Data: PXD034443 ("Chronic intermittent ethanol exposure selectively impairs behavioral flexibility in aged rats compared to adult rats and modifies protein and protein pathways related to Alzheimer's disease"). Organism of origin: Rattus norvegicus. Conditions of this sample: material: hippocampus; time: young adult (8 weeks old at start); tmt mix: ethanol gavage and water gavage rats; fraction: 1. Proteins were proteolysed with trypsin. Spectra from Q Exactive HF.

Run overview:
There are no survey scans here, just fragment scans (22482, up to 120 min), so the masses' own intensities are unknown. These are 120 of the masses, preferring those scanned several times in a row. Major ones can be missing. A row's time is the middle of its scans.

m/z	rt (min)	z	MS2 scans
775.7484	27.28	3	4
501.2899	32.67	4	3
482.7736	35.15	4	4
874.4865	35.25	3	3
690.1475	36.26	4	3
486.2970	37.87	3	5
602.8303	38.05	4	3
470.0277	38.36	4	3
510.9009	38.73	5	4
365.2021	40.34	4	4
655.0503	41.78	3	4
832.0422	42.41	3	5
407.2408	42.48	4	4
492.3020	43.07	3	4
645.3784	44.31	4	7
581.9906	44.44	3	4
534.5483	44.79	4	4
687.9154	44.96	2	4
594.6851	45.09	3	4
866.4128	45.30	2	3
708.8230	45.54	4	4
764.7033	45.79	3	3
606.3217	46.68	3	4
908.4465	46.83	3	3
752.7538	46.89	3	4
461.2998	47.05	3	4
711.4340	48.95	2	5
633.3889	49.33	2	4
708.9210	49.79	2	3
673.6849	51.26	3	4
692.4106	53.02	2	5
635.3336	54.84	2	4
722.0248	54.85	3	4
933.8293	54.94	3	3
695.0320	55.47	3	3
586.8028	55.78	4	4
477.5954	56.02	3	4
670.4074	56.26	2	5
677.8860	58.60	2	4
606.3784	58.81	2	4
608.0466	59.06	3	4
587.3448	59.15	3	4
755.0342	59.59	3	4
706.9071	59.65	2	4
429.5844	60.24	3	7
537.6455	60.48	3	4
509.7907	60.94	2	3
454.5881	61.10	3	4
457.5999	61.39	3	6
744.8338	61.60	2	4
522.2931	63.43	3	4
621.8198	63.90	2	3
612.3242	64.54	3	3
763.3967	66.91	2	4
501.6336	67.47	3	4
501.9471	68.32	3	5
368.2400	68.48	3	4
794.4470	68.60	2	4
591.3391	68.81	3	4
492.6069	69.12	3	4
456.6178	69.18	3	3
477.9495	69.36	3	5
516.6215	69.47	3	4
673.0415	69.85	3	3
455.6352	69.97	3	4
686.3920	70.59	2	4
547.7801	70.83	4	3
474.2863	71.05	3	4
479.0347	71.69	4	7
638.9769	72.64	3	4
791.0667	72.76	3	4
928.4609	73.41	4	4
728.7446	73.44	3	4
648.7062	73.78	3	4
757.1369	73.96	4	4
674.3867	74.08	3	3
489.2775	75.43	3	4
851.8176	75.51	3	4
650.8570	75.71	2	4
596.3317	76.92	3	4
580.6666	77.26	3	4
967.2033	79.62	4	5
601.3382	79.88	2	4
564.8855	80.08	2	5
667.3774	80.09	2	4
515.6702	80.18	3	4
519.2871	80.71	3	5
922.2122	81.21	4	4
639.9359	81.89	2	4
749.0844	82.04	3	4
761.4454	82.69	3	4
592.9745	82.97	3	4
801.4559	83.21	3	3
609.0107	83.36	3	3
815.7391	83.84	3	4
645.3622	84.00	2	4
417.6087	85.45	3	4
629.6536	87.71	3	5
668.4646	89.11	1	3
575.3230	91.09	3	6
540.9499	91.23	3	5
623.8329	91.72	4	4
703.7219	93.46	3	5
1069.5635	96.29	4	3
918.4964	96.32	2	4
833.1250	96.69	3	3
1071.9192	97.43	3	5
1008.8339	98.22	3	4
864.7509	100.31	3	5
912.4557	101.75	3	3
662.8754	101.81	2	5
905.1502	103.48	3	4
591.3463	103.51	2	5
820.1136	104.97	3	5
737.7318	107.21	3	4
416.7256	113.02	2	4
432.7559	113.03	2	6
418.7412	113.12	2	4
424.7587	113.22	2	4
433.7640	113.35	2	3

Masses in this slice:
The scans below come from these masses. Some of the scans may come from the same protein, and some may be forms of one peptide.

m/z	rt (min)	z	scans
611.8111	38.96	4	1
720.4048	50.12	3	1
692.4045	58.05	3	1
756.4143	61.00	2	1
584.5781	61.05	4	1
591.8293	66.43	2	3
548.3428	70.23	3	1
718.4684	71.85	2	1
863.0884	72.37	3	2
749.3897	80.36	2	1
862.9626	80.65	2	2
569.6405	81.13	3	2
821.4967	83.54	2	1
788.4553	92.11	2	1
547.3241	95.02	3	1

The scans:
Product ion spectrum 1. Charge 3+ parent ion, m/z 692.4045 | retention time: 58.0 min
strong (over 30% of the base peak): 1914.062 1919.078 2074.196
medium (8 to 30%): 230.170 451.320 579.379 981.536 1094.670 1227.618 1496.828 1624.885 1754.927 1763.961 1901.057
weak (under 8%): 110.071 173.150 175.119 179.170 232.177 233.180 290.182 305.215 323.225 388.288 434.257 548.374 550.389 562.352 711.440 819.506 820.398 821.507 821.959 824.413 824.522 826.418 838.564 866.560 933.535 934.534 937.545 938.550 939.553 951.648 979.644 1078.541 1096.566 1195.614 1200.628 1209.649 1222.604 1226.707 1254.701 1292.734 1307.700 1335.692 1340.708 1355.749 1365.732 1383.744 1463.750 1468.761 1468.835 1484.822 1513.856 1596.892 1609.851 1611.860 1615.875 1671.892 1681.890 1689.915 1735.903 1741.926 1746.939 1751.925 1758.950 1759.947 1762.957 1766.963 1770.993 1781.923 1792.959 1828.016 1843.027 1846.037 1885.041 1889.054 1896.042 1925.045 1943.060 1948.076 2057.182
What each peak is: y1 +K[+304.2071] 451.320 | y2 +Q 579.379 | y4 +EL 821.507 | y5 +C[+57.0215] 981.536 | y6 +D 1096.566 | y7 +L 1209.649 | b1 +[+304.2071]-E 434.257 | b2 +K[+304.2071] 866.560 | b3 +L 979.644 | b4 +D 1094.670 | b5 +C[+57.0215] 1254.701 | b6 +E 1383.744 | b7 +L 1496.828 | b8 +Q 1624.885 | y2-NH3 562.352 | b6-H2O 1365.732 | a2 838.564 | a3 951.648 | a5 1226.707 | a6 1355.749 | a7 1468.835 | a8 1596.892 | tag ion 305.215
Possible sequences:
1. [+304.2071]-EK[+304.2071]LDC[+57.0215]ELQK[+304.2071], 99%

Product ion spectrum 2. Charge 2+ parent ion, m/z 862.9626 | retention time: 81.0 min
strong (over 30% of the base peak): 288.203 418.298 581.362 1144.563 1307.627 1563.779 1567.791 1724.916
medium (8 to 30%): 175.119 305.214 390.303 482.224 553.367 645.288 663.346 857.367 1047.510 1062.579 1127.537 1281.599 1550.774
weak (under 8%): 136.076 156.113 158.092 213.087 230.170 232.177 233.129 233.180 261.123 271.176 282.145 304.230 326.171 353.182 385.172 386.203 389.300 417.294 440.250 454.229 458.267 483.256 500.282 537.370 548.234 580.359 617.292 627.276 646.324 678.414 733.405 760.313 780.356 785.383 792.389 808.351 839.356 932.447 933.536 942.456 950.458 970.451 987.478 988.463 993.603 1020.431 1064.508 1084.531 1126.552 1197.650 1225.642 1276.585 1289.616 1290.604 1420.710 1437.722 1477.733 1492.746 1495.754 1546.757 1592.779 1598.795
What each peak is: y1 +R 175.119 | y2 +L 288.203 | y4 +PD 500.282 | y5 +Y 663.346 | y6 +E 792.389 | y8 +SA 950.458 | y9 +P 1047.510 | y10 +P 1144.563 | y11 +Y 1307.627 | b1 +[+304.2071]-L 418.298 | b2 +Y 581.362 | b3 +P 678.414 | b6 +PSA 933.536 | b7 +E 1062.579 | b8 +Y 1225.642 | b10 +PD 1437.722 | y1-NH3 158.092 | y2-NH3 271.176 | y3-NH3 386.203 | y4-NH3 483.256 | y5-NH3 646.324 | y8-H2O 932.447 | y10-H2O 1126.552 | y10-NH3 1127.537 | y11-H2O 1289.616 | y11-NH3 1290.604 | a1 390.303 | a2 553.367 | a8 1197.650 | precursor 1724.916 | int PD 213.087 | int YP-CO 233.129 | int YP 261.123 | int PPS 282.145 | int PDL 326.171 | int PPSA 353.182 | int PSAE 385.172 | int PPSAE 482.224 | int PSAEY 548.234 | int PPSAEY 645.288 | imm. Y 136.076 | tag ion 305.214
Possible sequences:
1. [+304.2071]-LYPPSAEYPDLR, 99%

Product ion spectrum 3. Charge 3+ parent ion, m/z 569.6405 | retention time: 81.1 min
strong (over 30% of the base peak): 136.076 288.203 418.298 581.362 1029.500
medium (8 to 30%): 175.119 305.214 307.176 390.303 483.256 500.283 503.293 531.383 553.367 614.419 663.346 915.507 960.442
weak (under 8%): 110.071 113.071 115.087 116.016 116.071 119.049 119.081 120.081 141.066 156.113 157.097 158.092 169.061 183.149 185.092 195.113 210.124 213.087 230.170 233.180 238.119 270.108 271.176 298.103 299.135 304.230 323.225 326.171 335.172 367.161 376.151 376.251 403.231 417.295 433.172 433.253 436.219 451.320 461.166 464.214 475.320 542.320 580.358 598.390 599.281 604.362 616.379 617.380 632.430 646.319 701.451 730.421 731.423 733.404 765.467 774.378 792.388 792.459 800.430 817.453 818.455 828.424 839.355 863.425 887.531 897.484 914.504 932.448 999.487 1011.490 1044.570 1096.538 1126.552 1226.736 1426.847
Relative to scan 2, the neutral mass is about 18.01 Da lighter. Recurring here: scan 2's b1, b2, y1, y2, y4, y5 and y6. Shifted by that mass: that scan's b7 to 1044.570, y8 to 932.448, y9 to 1029.500, y10 to 1126.552.
What each peak is: y1 +R 175.119 | y2 +L 288.203 | y3 +D 403.231 | y4 +P 500.283 | y5 +Y 663.346 | y6 +E 792.388 | y7 +A 863.425 | y8 +S[-18.0106] 932.448 | y9 +P 1029.500 | y10 +P 1126.552 | b1 +[+304.2071]-L 418.298 | b2 +Y 581.362 | b7 1044.570 | y1-NH3 158.092 | y2-NH3 271.176 | y4-NH3 483.256 | y5-NH3 646.319 | y6-H2O 774.378 | y9-H2O 1011.490 | a1 390.303 | a2 553.367 | int S[-18.0106]A-CO 113.071 | int S[-18.0106]A 141.066 | int PD-CO 185.092 | int PP 195.113 | int PD 213.087 | int PS[-18.0106]A 238.119 | int S[-18.0106]AE 270.108 | int PDL 326.171 | int PPS[-18.0106]A 335.172 | int PS[-18.0106]AE 367.161 | int YPD 376.151 | int S[-18.0106]AEY 433.172 | int PPS[-18.0106]AE 464.214 | imm. Y 136.076 | tag ion 305.214
Possible sequences:
1. [+304.2071]-LYPPS[-18.0106]AEYPDLR, 90%

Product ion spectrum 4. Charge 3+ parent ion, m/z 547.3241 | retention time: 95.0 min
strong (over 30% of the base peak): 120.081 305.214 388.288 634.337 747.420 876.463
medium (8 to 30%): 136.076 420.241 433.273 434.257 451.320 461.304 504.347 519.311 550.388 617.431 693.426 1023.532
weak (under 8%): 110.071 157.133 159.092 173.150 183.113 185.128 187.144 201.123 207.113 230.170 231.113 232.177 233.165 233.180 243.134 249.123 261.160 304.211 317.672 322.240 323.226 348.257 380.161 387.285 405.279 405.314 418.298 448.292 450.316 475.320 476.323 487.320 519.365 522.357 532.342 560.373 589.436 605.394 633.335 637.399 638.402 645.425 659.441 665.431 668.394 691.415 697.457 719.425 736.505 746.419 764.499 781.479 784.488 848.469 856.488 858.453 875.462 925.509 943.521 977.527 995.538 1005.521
What each peak is: nothing assigned
Possible sequences: no reliable match

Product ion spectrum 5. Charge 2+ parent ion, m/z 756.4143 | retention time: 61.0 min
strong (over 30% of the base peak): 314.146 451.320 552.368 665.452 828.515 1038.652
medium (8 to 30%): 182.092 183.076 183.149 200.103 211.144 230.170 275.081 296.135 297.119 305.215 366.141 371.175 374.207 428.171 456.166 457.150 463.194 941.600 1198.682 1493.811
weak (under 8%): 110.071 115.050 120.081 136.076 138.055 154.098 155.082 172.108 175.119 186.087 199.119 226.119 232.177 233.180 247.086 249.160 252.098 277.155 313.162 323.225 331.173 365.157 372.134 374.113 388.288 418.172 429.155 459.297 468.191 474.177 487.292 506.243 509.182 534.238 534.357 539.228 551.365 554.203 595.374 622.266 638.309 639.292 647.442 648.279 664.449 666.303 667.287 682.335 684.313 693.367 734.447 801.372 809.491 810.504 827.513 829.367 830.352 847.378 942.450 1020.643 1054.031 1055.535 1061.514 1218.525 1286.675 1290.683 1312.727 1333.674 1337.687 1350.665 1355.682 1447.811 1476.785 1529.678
What each peak is: y1 +K[+304.2071] 451.320 | y2 +T 552.368 | y3 +I 665.452 | y4 +Y 828.515 | y5 +L 941.600 | y6 +P 1038.652 | y7 +C[+57.0215] 1198.682 | y8 +N 1312.727 | b2 +QA 200.103 | b3 +N 314.146 | b4 +C[+57.0215] 474.177 | b6 +PL 684.313 | b7 +Y 847.378 | b9 +IT 1061.514 | y2-H2O 534.357 | y3-H2O 647.442 | y4-H2O 810.504 | y6-H2O 1020.643 | b2-H2O 182.092 | b2-NH3 183.076 | b3-H2O 296.135 | b3-NH3 297.119 | b4-H2O 456.166 | b4-NH3 457.150 | b5-NH3 554.203 | b6-H2O 666.303 | b6-NH3 667.287 | b7-H2O 829.367 | b7-NH3 830.352 | b8-H2O 942.450 | a2 172.108 | int PL-CO 183.149 | int AN 186.087 | int PL 211.144 | int NC[+57.0215]-CO 247.086 | int LY-CO 249.160 | int NC[+57.0215] 275.081 | int LY 277.155 | int C[+57.0215]PL 371.175 | int NC[+57.0215]P 372.134 | int PLY 374.207 | int PLYI 487.292 | int C[+57.0215]PLY 534.238 | imm. Y 136.076 | tag ion 305.215
Possible sequences:
1. QANC[+57.0215]PLYITK[+304.2071], 99%

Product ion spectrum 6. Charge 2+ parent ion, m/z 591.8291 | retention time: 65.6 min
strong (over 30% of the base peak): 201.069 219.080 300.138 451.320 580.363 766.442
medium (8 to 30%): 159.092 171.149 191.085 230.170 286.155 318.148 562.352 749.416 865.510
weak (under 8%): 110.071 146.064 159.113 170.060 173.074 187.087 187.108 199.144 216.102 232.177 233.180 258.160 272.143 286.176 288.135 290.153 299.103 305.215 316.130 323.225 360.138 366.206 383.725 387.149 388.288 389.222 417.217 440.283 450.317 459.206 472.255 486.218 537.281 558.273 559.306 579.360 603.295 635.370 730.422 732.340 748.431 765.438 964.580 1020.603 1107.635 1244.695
What each peak is: y1 +K[+304.2071] 451.320 | y2 +E 580.363 | y3 +W 766.442 | y4 +V 865.510 | y5 +V 964.580 | b2 +MS 219.080 | b3 +V 318.148 | b4 +V 417.217 | b5 +W 603.295 | b6 +E 732.340 | y2-H2O 562.352 | y3-H2O 748.431 | y3-NH3 749.416 | b2-H2O 201.069 | b3-H2O 300.138 | a2 191.085 | a3 290.153 | a4 389.222 | int SV-CO 159.113 | int VV-CO 171.149 | int SV 187.108 | int VV 199.144 | int VW-CO 258.160 | int VW 286.155 | int SVV 286.176 | int WE-CO 288.135 | int WE 316.130 | int SVVW 472.255 | imm. W 159.092 | tag ion 305.215
Possible sequences:
1. MSVVWEK[+304.2071], 98%

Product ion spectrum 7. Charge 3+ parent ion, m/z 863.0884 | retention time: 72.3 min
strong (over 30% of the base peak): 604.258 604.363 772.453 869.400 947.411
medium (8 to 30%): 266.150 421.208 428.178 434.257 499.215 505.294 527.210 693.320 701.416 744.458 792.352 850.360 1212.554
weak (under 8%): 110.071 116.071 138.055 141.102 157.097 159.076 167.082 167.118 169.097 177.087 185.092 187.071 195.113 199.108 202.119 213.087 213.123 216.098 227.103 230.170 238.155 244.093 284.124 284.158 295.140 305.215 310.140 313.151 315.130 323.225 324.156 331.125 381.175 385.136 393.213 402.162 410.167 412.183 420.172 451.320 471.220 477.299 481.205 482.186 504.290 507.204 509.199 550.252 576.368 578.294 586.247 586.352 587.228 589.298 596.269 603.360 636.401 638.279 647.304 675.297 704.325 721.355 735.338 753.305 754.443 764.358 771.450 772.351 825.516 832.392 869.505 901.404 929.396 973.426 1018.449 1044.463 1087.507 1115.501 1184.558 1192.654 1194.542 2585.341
What each peak is: y2 +AS 177.087 | y4 +QD 420.172 | y5 +S 507.204 | y6 +P 604.258 | y7 +A 675.297 | y8 +P 772.351 | y9 +P 869.400 | b1 +[+304.2071]-E 434.257 | b2 +A 505.294 | b3 +V 604.363 | b4 +P 701.416 | b5 +A 772.453 | b6 +P 869.505 | b9 +PPE 1192.654 | y2-H2O 159.076 | y4-H2O 402.162 | y6-H2O 586.247 | y6-NH3 587.228 | b3-H2O 586.352 | b5-H2O 754.443 | a2 477.299 | a3 576.368 | a5 744.458 | int PA-CO 141.102 | int PS-CO 157.097 | int PS-H2O 167.082 | int PP-CO 167.118 | int PA 169.097 | int PS 185.092 | int EG 187.071 | int PP 195.113 | int PE-CO 199.108 | int DP 213.087 | int SQ 216.098 | int PE 227.103 | int QD 244.093 | int PAP 266.150 | int PEG 284.124 | int PSQ-H2O 295.140 | int DPP 310.140 | int PSQ 313.151 | int EGQ 315.130 | int PPE 324.156 | int SQD 331.125 | int DPPA 381.175 | int PEGQ 412.183 | int PPPE 421.208 | int PSQD 428.178 | int PSQDA 499.215 | int PEGQD 527.210 | int PPEPE 550.252 | int PPAPSQ 578.294 | int PAPPPE 589.298 | int PAPSQD 596.269 | int PEPEGQ 638.279 | int PPPEPE 647.304 | tag ion 305.215
Possible sequences:
1. [+304.2071]-EAVPAPPPEPEGQDPPAPSQDAS, 99%

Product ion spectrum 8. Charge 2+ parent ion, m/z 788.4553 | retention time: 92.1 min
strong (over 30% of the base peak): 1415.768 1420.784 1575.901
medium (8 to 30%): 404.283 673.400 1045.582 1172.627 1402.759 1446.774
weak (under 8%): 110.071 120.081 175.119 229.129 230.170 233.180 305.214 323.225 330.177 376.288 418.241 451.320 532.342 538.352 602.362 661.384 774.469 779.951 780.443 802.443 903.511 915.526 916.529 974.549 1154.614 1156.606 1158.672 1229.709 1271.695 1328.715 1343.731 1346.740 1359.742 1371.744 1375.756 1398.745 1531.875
What each peak is: y1 +R 175.119 | y4 +ATA 418.241 | y6 +AL 602.362 | y7 +A 673.400 | y8 +E 802.443 | y9 +L 915.526 | y11 +QE 1172.627 | b1 +[+304.2071]-V 404.283 | b2 +Q 532.342 | b3 +E 661.384 | b4 +L 774.469 | b5 +E 903.511 | b6 +A 974.549 | b7 +A 1045.582 | b8 +L 1158.672 | b9 +A 1229.709 | y2-NH3 229.129 | y3-NH3 330.177 | y11-H2O 1154.614 | a1 376.288 | precursor 1575.901 | tag ion 305.214
Possible sequences:
1. [+304.2071]-VQELEAALATAR, 99%

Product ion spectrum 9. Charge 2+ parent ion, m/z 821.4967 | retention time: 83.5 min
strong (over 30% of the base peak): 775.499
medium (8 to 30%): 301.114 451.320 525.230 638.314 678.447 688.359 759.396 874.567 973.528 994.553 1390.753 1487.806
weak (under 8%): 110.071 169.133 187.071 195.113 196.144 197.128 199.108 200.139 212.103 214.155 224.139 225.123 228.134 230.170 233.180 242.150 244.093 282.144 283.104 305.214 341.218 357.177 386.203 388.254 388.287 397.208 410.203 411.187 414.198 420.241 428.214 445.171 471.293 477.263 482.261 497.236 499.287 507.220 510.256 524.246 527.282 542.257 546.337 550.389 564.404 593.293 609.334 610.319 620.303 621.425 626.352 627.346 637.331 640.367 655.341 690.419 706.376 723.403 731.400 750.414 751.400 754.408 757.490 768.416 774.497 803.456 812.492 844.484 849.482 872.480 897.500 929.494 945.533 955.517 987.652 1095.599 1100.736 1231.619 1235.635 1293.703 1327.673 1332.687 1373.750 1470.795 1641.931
What each peak is: y1 +K[+304.2071] 451.320 | y2 +I 564.404 | y3 +G 621.425 | y4 +G 678.447 | y5 +P 775.499 | y6 +V 874.567 | y7 +I 987.652 | y8 +L 1100.736 | b2 +QI 242.150 | b4 +GE 428.214 | b5 +N 542.257 | b6 +L 655.341 | b2-H2O 224.139 | b2-NH3 225.123 | b3-NH3 282.144 | b4-H2O 410.203 | b4-NH3 411.187 | b5-H2O 524.246 | b5-NH3 525.230 | b6-H2O 637.331 | b6-NH3 638.314 | b7-H2O 750.414 | b7-NH3 751.400 | b8-H2O 849.482 | a2 214.155 | a6 627.346 | precursor-H2O++ 812.492 | int VP-CO 169.133 | int GE 187.071 | int VP 197.128 | int NL-CO 200.139 | int PGG 212.103 | int NL 228.134 | int EN 244.093 | int GEN-H2O 283.104 | int GEN 301.114 | int NLI 341.218 | int ENL 357.177 | int IGEN 414.198 | tag ion 305.214
Possible sequences:
1. QIGENLIVPGGIK[+304.2071], 99%

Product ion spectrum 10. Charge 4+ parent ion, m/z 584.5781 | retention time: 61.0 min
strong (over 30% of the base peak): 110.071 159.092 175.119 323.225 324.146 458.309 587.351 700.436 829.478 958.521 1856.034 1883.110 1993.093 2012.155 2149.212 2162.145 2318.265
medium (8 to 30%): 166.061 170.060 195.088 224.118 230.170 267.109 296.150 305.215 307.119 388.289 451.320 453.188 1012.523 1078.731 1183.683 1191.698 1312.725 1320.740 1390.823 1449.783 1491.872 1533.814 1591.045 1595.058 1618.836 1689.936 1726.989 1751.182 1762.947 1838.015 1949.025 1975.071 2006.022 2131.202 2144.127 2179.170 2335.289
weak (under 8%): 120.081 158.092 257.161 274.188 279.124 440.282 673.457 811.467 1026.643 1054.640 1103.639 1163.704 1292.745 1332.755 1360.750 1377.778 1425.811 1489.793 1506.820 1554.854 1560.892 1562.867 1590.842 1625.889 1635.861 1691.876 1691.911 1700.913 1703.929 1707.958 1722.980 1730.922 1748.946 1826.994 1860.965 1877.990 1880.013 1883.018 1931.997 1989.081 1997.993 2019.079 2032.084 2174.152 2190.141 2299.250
What each peak is: y1 +R 175.119 | y2 +V 274.188 | y4 +AL 458.309 | y5 +E 587.351 | y6 +L 700.436 | y7 +E 829.478 | y8 +E 958.521 | y9 +K[+304.2071] 1390.823 | y10 +T 1491.872 | y12 +ES 1707.958 | b6 1377.778 | b7 +E 1506.820 | b8 +E 1635.861 | b9 +L 1748.946 | b10 +E 1877.990 | b11 +A 1949.025 | y1-NH3 158.092 | y2-NH3 257.161 | y7-H2O 811.467 | y11-H2O 1560.892 | y12-H2O 1689.936 | y13-H2O 1826.994 | b6-NH3 1360.750 | b7-NH3 1489.793 | b8-NH3 1618.836 | b9-H2O 1730.922 | b10-NH3 1860.965 | b11-NH3 1931.997 | precursor 2335.289 | imm. H 110.071 | imm. W 159.092 | tag ion 305.215
Possible sequences:
1. [+304.2071]-WHESTK[+304.2071]EELEALVR, 99%

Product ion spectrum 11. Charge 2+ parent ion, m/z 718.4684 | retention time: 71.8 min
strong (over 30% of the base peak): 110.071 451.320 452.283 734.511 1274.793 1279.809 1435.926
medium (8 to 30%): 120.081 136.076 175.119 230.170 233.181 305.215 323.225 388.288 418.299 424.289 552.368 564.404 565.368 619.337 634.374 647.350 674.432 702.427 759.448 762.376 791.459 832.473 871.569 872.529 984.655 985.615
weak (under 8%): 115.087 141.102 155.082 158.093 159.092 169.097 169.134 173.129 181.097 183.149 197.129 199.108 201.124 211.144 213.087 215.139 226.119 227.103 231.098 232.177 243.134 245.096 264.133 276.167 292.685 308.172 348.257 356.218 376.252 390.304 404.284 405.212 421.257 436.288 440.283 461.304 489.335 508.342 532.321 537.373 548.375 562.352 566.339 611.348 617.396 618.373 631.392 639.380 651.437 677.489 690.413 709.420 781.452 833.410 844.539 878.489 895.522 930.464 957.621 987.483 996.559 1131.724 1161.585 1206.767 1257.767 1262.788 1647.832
What each peak is: y1 +K[+304.2071] 451.320 | y2 +I 564.404 | y3 +L 677.489 | y4 +G 734.511 | y5 +H 871.569 | y5++ 436.288 | y6 +I 984.655 | b1 +[+304.2071]-F 452.283 | b2 +I 565.368 | b3 +H 702.427 | b4 +G 759.448 | b5 +L 872.529 | b6 +I 985.615 | a1 424.289 | a2 537.373 | a3 674.432 | a5 844.539 | a6 957.621 | precursor 1435.926 | int IHG 308.172 | int IHGL 421.257 | imm. H 110.071 | imm. F 120.081 | tag ion 305.215
Possible sequences:
1. [+304.2071]-FIHGLIK[+304.2071], 99%

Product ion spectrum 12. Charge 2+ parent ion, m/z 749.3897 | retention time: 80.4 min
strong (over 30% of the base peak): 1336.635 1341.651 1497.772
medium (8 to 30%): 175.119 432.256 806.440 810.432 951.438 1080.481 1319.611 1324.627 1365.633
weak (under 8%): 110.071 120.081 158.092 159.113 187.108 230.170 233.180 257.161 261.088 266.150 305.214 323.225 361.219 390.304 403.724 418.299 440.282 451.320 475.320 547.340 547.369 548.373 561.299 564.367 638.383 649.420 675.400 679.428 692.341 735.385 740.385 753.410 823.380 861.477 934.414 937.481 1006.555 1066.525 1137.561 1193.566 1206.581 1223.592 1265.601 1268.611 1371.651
What each peak is: y1 +R 175.119 | y3 +SV 361.219 | y4 +A 432.256 | y5 +E 561.299 | y6 +M 692.341 | y7 +M 823.380 | y8 +Q 951.438 | y9 +E 1080.481 | b1 +[+304.2071]-L 418.299 | b2 +E 547.340 | b3 +Q 675.400 | b4 +M 806.440 | b5 +M 937.481 | b6 +E 1066.525 | b7 +A 1137.561 | y1-NH3 158.092 | y2-NH3 257.161 | y8-NH3 934.414 | b8-H2O 1206.581 | a1 390.304 | precursor-H2O++ 740.385 | precursor 1497.772 | tag ion 305.214
Possible sequences:
1. [+304.2071]-LEQMMEASVR, 99%

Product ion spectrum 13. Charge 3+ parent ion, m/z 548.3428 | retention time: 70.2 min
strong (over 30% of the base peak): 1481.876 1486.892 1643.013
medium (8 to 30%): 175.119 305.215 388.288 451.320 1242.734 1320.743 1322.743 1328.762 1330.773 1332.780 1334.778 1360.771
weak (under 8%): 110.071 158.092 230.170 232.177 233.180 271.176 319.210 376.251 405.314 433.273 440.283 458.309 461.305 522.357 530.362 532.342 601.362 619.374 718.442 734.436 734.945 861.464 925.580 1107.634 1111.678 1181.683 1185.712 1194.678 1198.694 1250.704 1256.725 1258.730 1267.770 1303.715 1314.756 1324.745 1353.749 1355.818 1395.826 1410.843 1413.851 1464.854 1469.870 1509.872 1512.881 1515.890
What each peak is: nothing assigned
Possible sequences: unidentified

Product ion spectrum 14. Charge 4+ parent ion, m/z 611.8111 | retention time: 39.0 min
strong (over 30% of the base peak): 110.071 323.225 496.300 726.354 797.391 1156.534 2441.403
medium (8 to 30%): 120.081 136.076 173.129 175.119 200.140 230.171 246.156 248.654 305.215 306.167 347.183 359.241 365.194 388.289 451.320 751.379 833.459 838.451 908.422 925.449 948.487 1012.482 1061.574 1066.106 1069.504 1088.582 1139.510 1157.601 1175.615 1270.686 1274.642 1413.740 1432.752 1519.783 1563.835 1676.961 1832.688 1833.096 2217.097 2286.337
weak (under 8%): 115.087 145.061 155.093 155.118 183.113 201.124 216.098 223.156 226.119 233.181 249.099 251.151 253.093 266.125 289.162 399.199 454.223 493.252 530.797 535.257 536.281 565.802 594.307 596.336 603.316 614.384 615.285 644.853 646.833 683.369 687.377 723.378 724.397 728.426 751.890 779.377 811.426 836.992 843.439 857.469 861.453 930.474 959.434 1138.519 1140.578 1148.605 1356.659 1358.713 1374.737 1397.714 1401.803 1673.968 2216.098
What each peak is: y1 +R 175.119 | y2 +A 246.156 | y3 +I 359.241 | y4 +H 496.300 | y4++ 248.654 | y5++ +D 306.167 | y6 +D 726.354 | y7 +A 797.391 | y7++ 399.199 | y8 +Q 925.449 | y9 +S 1012.482 | y10 +G 1069.504 | y10++ 535.257 | y11 +S 1156.534 | y13 +SL 1356.659 | b7 1088.582 | b8 +S 1175.615 | b9++ +L 644.853 | b11 +SG 1432.752 | b12 +S 1519.783 | y7-H2O 779.377 | y8-NH3 908.422 | y8-H2O++ 454.223 | y11-H2O 1138.519 | y11-NH3 1139.510 | b7-NH3++ 536.281 | b8-H2O 1157.601 | b9-H2O 1270.686 | b10-NH3 1358.713 | int SG 145.061 | int SL-CO 173.129 | int SL-H2O 183.113 | int SL 201.124 | int QS 216.098 | int LH-CO 223.156 | int LH 251.151 | int DH 253.093 | int HQ 266.125 | imm. H 110.071 | imm. F 120.081 | tag ion 305.215
Possible sequences:
1. [+304.2071]-NLHQSGFSLSGSQADDHIAR, 99%

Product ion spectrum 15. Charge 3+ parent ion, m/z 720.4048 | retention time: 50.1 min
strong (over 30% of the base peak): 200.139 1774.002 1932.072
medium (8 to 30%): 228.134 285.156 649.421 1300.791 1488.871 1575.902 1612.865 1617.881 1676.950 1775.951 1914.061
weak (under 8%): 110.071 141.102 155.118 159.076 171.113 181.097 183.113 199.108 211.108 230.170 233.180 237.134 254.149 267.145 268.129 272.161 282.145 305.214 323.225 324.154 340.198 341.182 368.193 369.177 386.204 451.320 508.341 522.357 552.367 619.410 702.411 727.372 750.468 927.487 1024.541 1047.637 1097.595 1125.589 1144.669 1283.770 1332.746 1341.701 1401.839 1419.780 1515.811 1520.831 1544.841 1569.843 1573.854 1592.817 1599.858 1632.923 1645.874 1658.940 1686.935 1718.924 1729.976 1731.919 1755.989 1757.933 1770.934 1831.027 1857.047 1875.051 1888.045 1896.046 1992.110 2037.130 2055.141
What each peak is: y1 +K[+304.2071] 451.320 | y2 +T 552.367 | y3 +P 649.421 | y4 +T 750.468 | y7 +PSI 1047.637 | y9 +PR 1300.791 | y10 +T 1401.839 | y11 +S 1488.871 | y12 +S 1575.902 | y13 +T 1676.950 | y14 +P 1774.002 | y15 +T 1875.051 | y16 +G 1932.072 | b2 +NL 228.134 | b3 +G 285.156 | b4 +T 386.204 | y9-NH3 1283.770 | y13-H2O 1658.940 | y14-H2O 1755.989 | y15-H2O 1857.047 | y16-H2O 1914.061 | b2-NH3 211.108 | b3-H2O 267.145 | b3-NH3 268.129 | b4-H2O 368.193 | b4-NH3 369.177 | a2 200.139 | int GT 159.076 | int LG 171.113 | int TP-H2O 181.097 | int TP 199.108 | int LGT-H2O 254.149 | int LGT 272.161 | tag ion 305.214
Possible sequences:
1. NLGTPTSSTPRPSITPTK[+304.2071], 99%

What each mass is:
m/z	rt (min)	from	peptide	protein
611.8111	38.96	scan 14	[+304.2071]-NLHQSGFSLSGSQADDHIAR	Dpysl4
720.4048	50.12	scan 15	NLGTPTSSTPRPSITPTK[+304.2071]	C2cd2l
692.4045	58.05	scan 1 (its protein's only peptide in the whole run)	[+304.2071]-EK[+304.2071]LDC[+57.0215]ELQK[+304.2071]	Clstn1 (rests on one peptide)
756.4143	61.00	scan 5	QANC[+57.0215]PLYITK[+304.2071]	Dpysl4
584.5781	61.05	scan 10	[+304.2071]-WHESTK[+304.2071]EELEALVR	Dpysl4
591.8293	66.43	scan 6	MSVVWEK[+304.2071]	Dpysl4
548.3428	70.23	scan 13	unknown	-
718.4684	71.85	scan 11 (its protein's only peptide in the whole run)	[+304.2071]-FIHGLIK[+304.2071]	Dhx30 (rests on one peptide)
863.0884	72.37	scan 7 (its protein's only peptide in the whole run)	[+304.2071]-EAVPAPPPEPEGQDPPAPSQDAS	Bod1 (rests on one peptide)
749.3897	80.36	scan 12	[+304.2071]-LEQMMEASVR	Vps13c
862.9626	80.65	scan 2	[+304.2071]-LYPPSAEYPDLR	Ckmt1
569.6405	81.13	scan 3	[+304.2071]-LYPPS[-18.0106]AEYPDLR	Ckmt1
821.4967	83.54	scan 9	QIGENLIVPGGIK[+304.2071]	Dpysl4
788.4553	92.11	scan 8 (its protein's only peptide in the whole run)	[+304.2071]-VQELEAALATAR	Calcoco1 (rests on one peptide)
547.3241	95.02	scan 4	unknown	-

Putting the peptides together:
- Scans 5, 6, 9, 10 and 14: 5 peptides of Dihydropyrimidinase-related protein 4 (Dpysl4, Q62951). These scans cover residues 36-48, 136-149, 237-246, 354-360 and 525-544 of its 564 residues.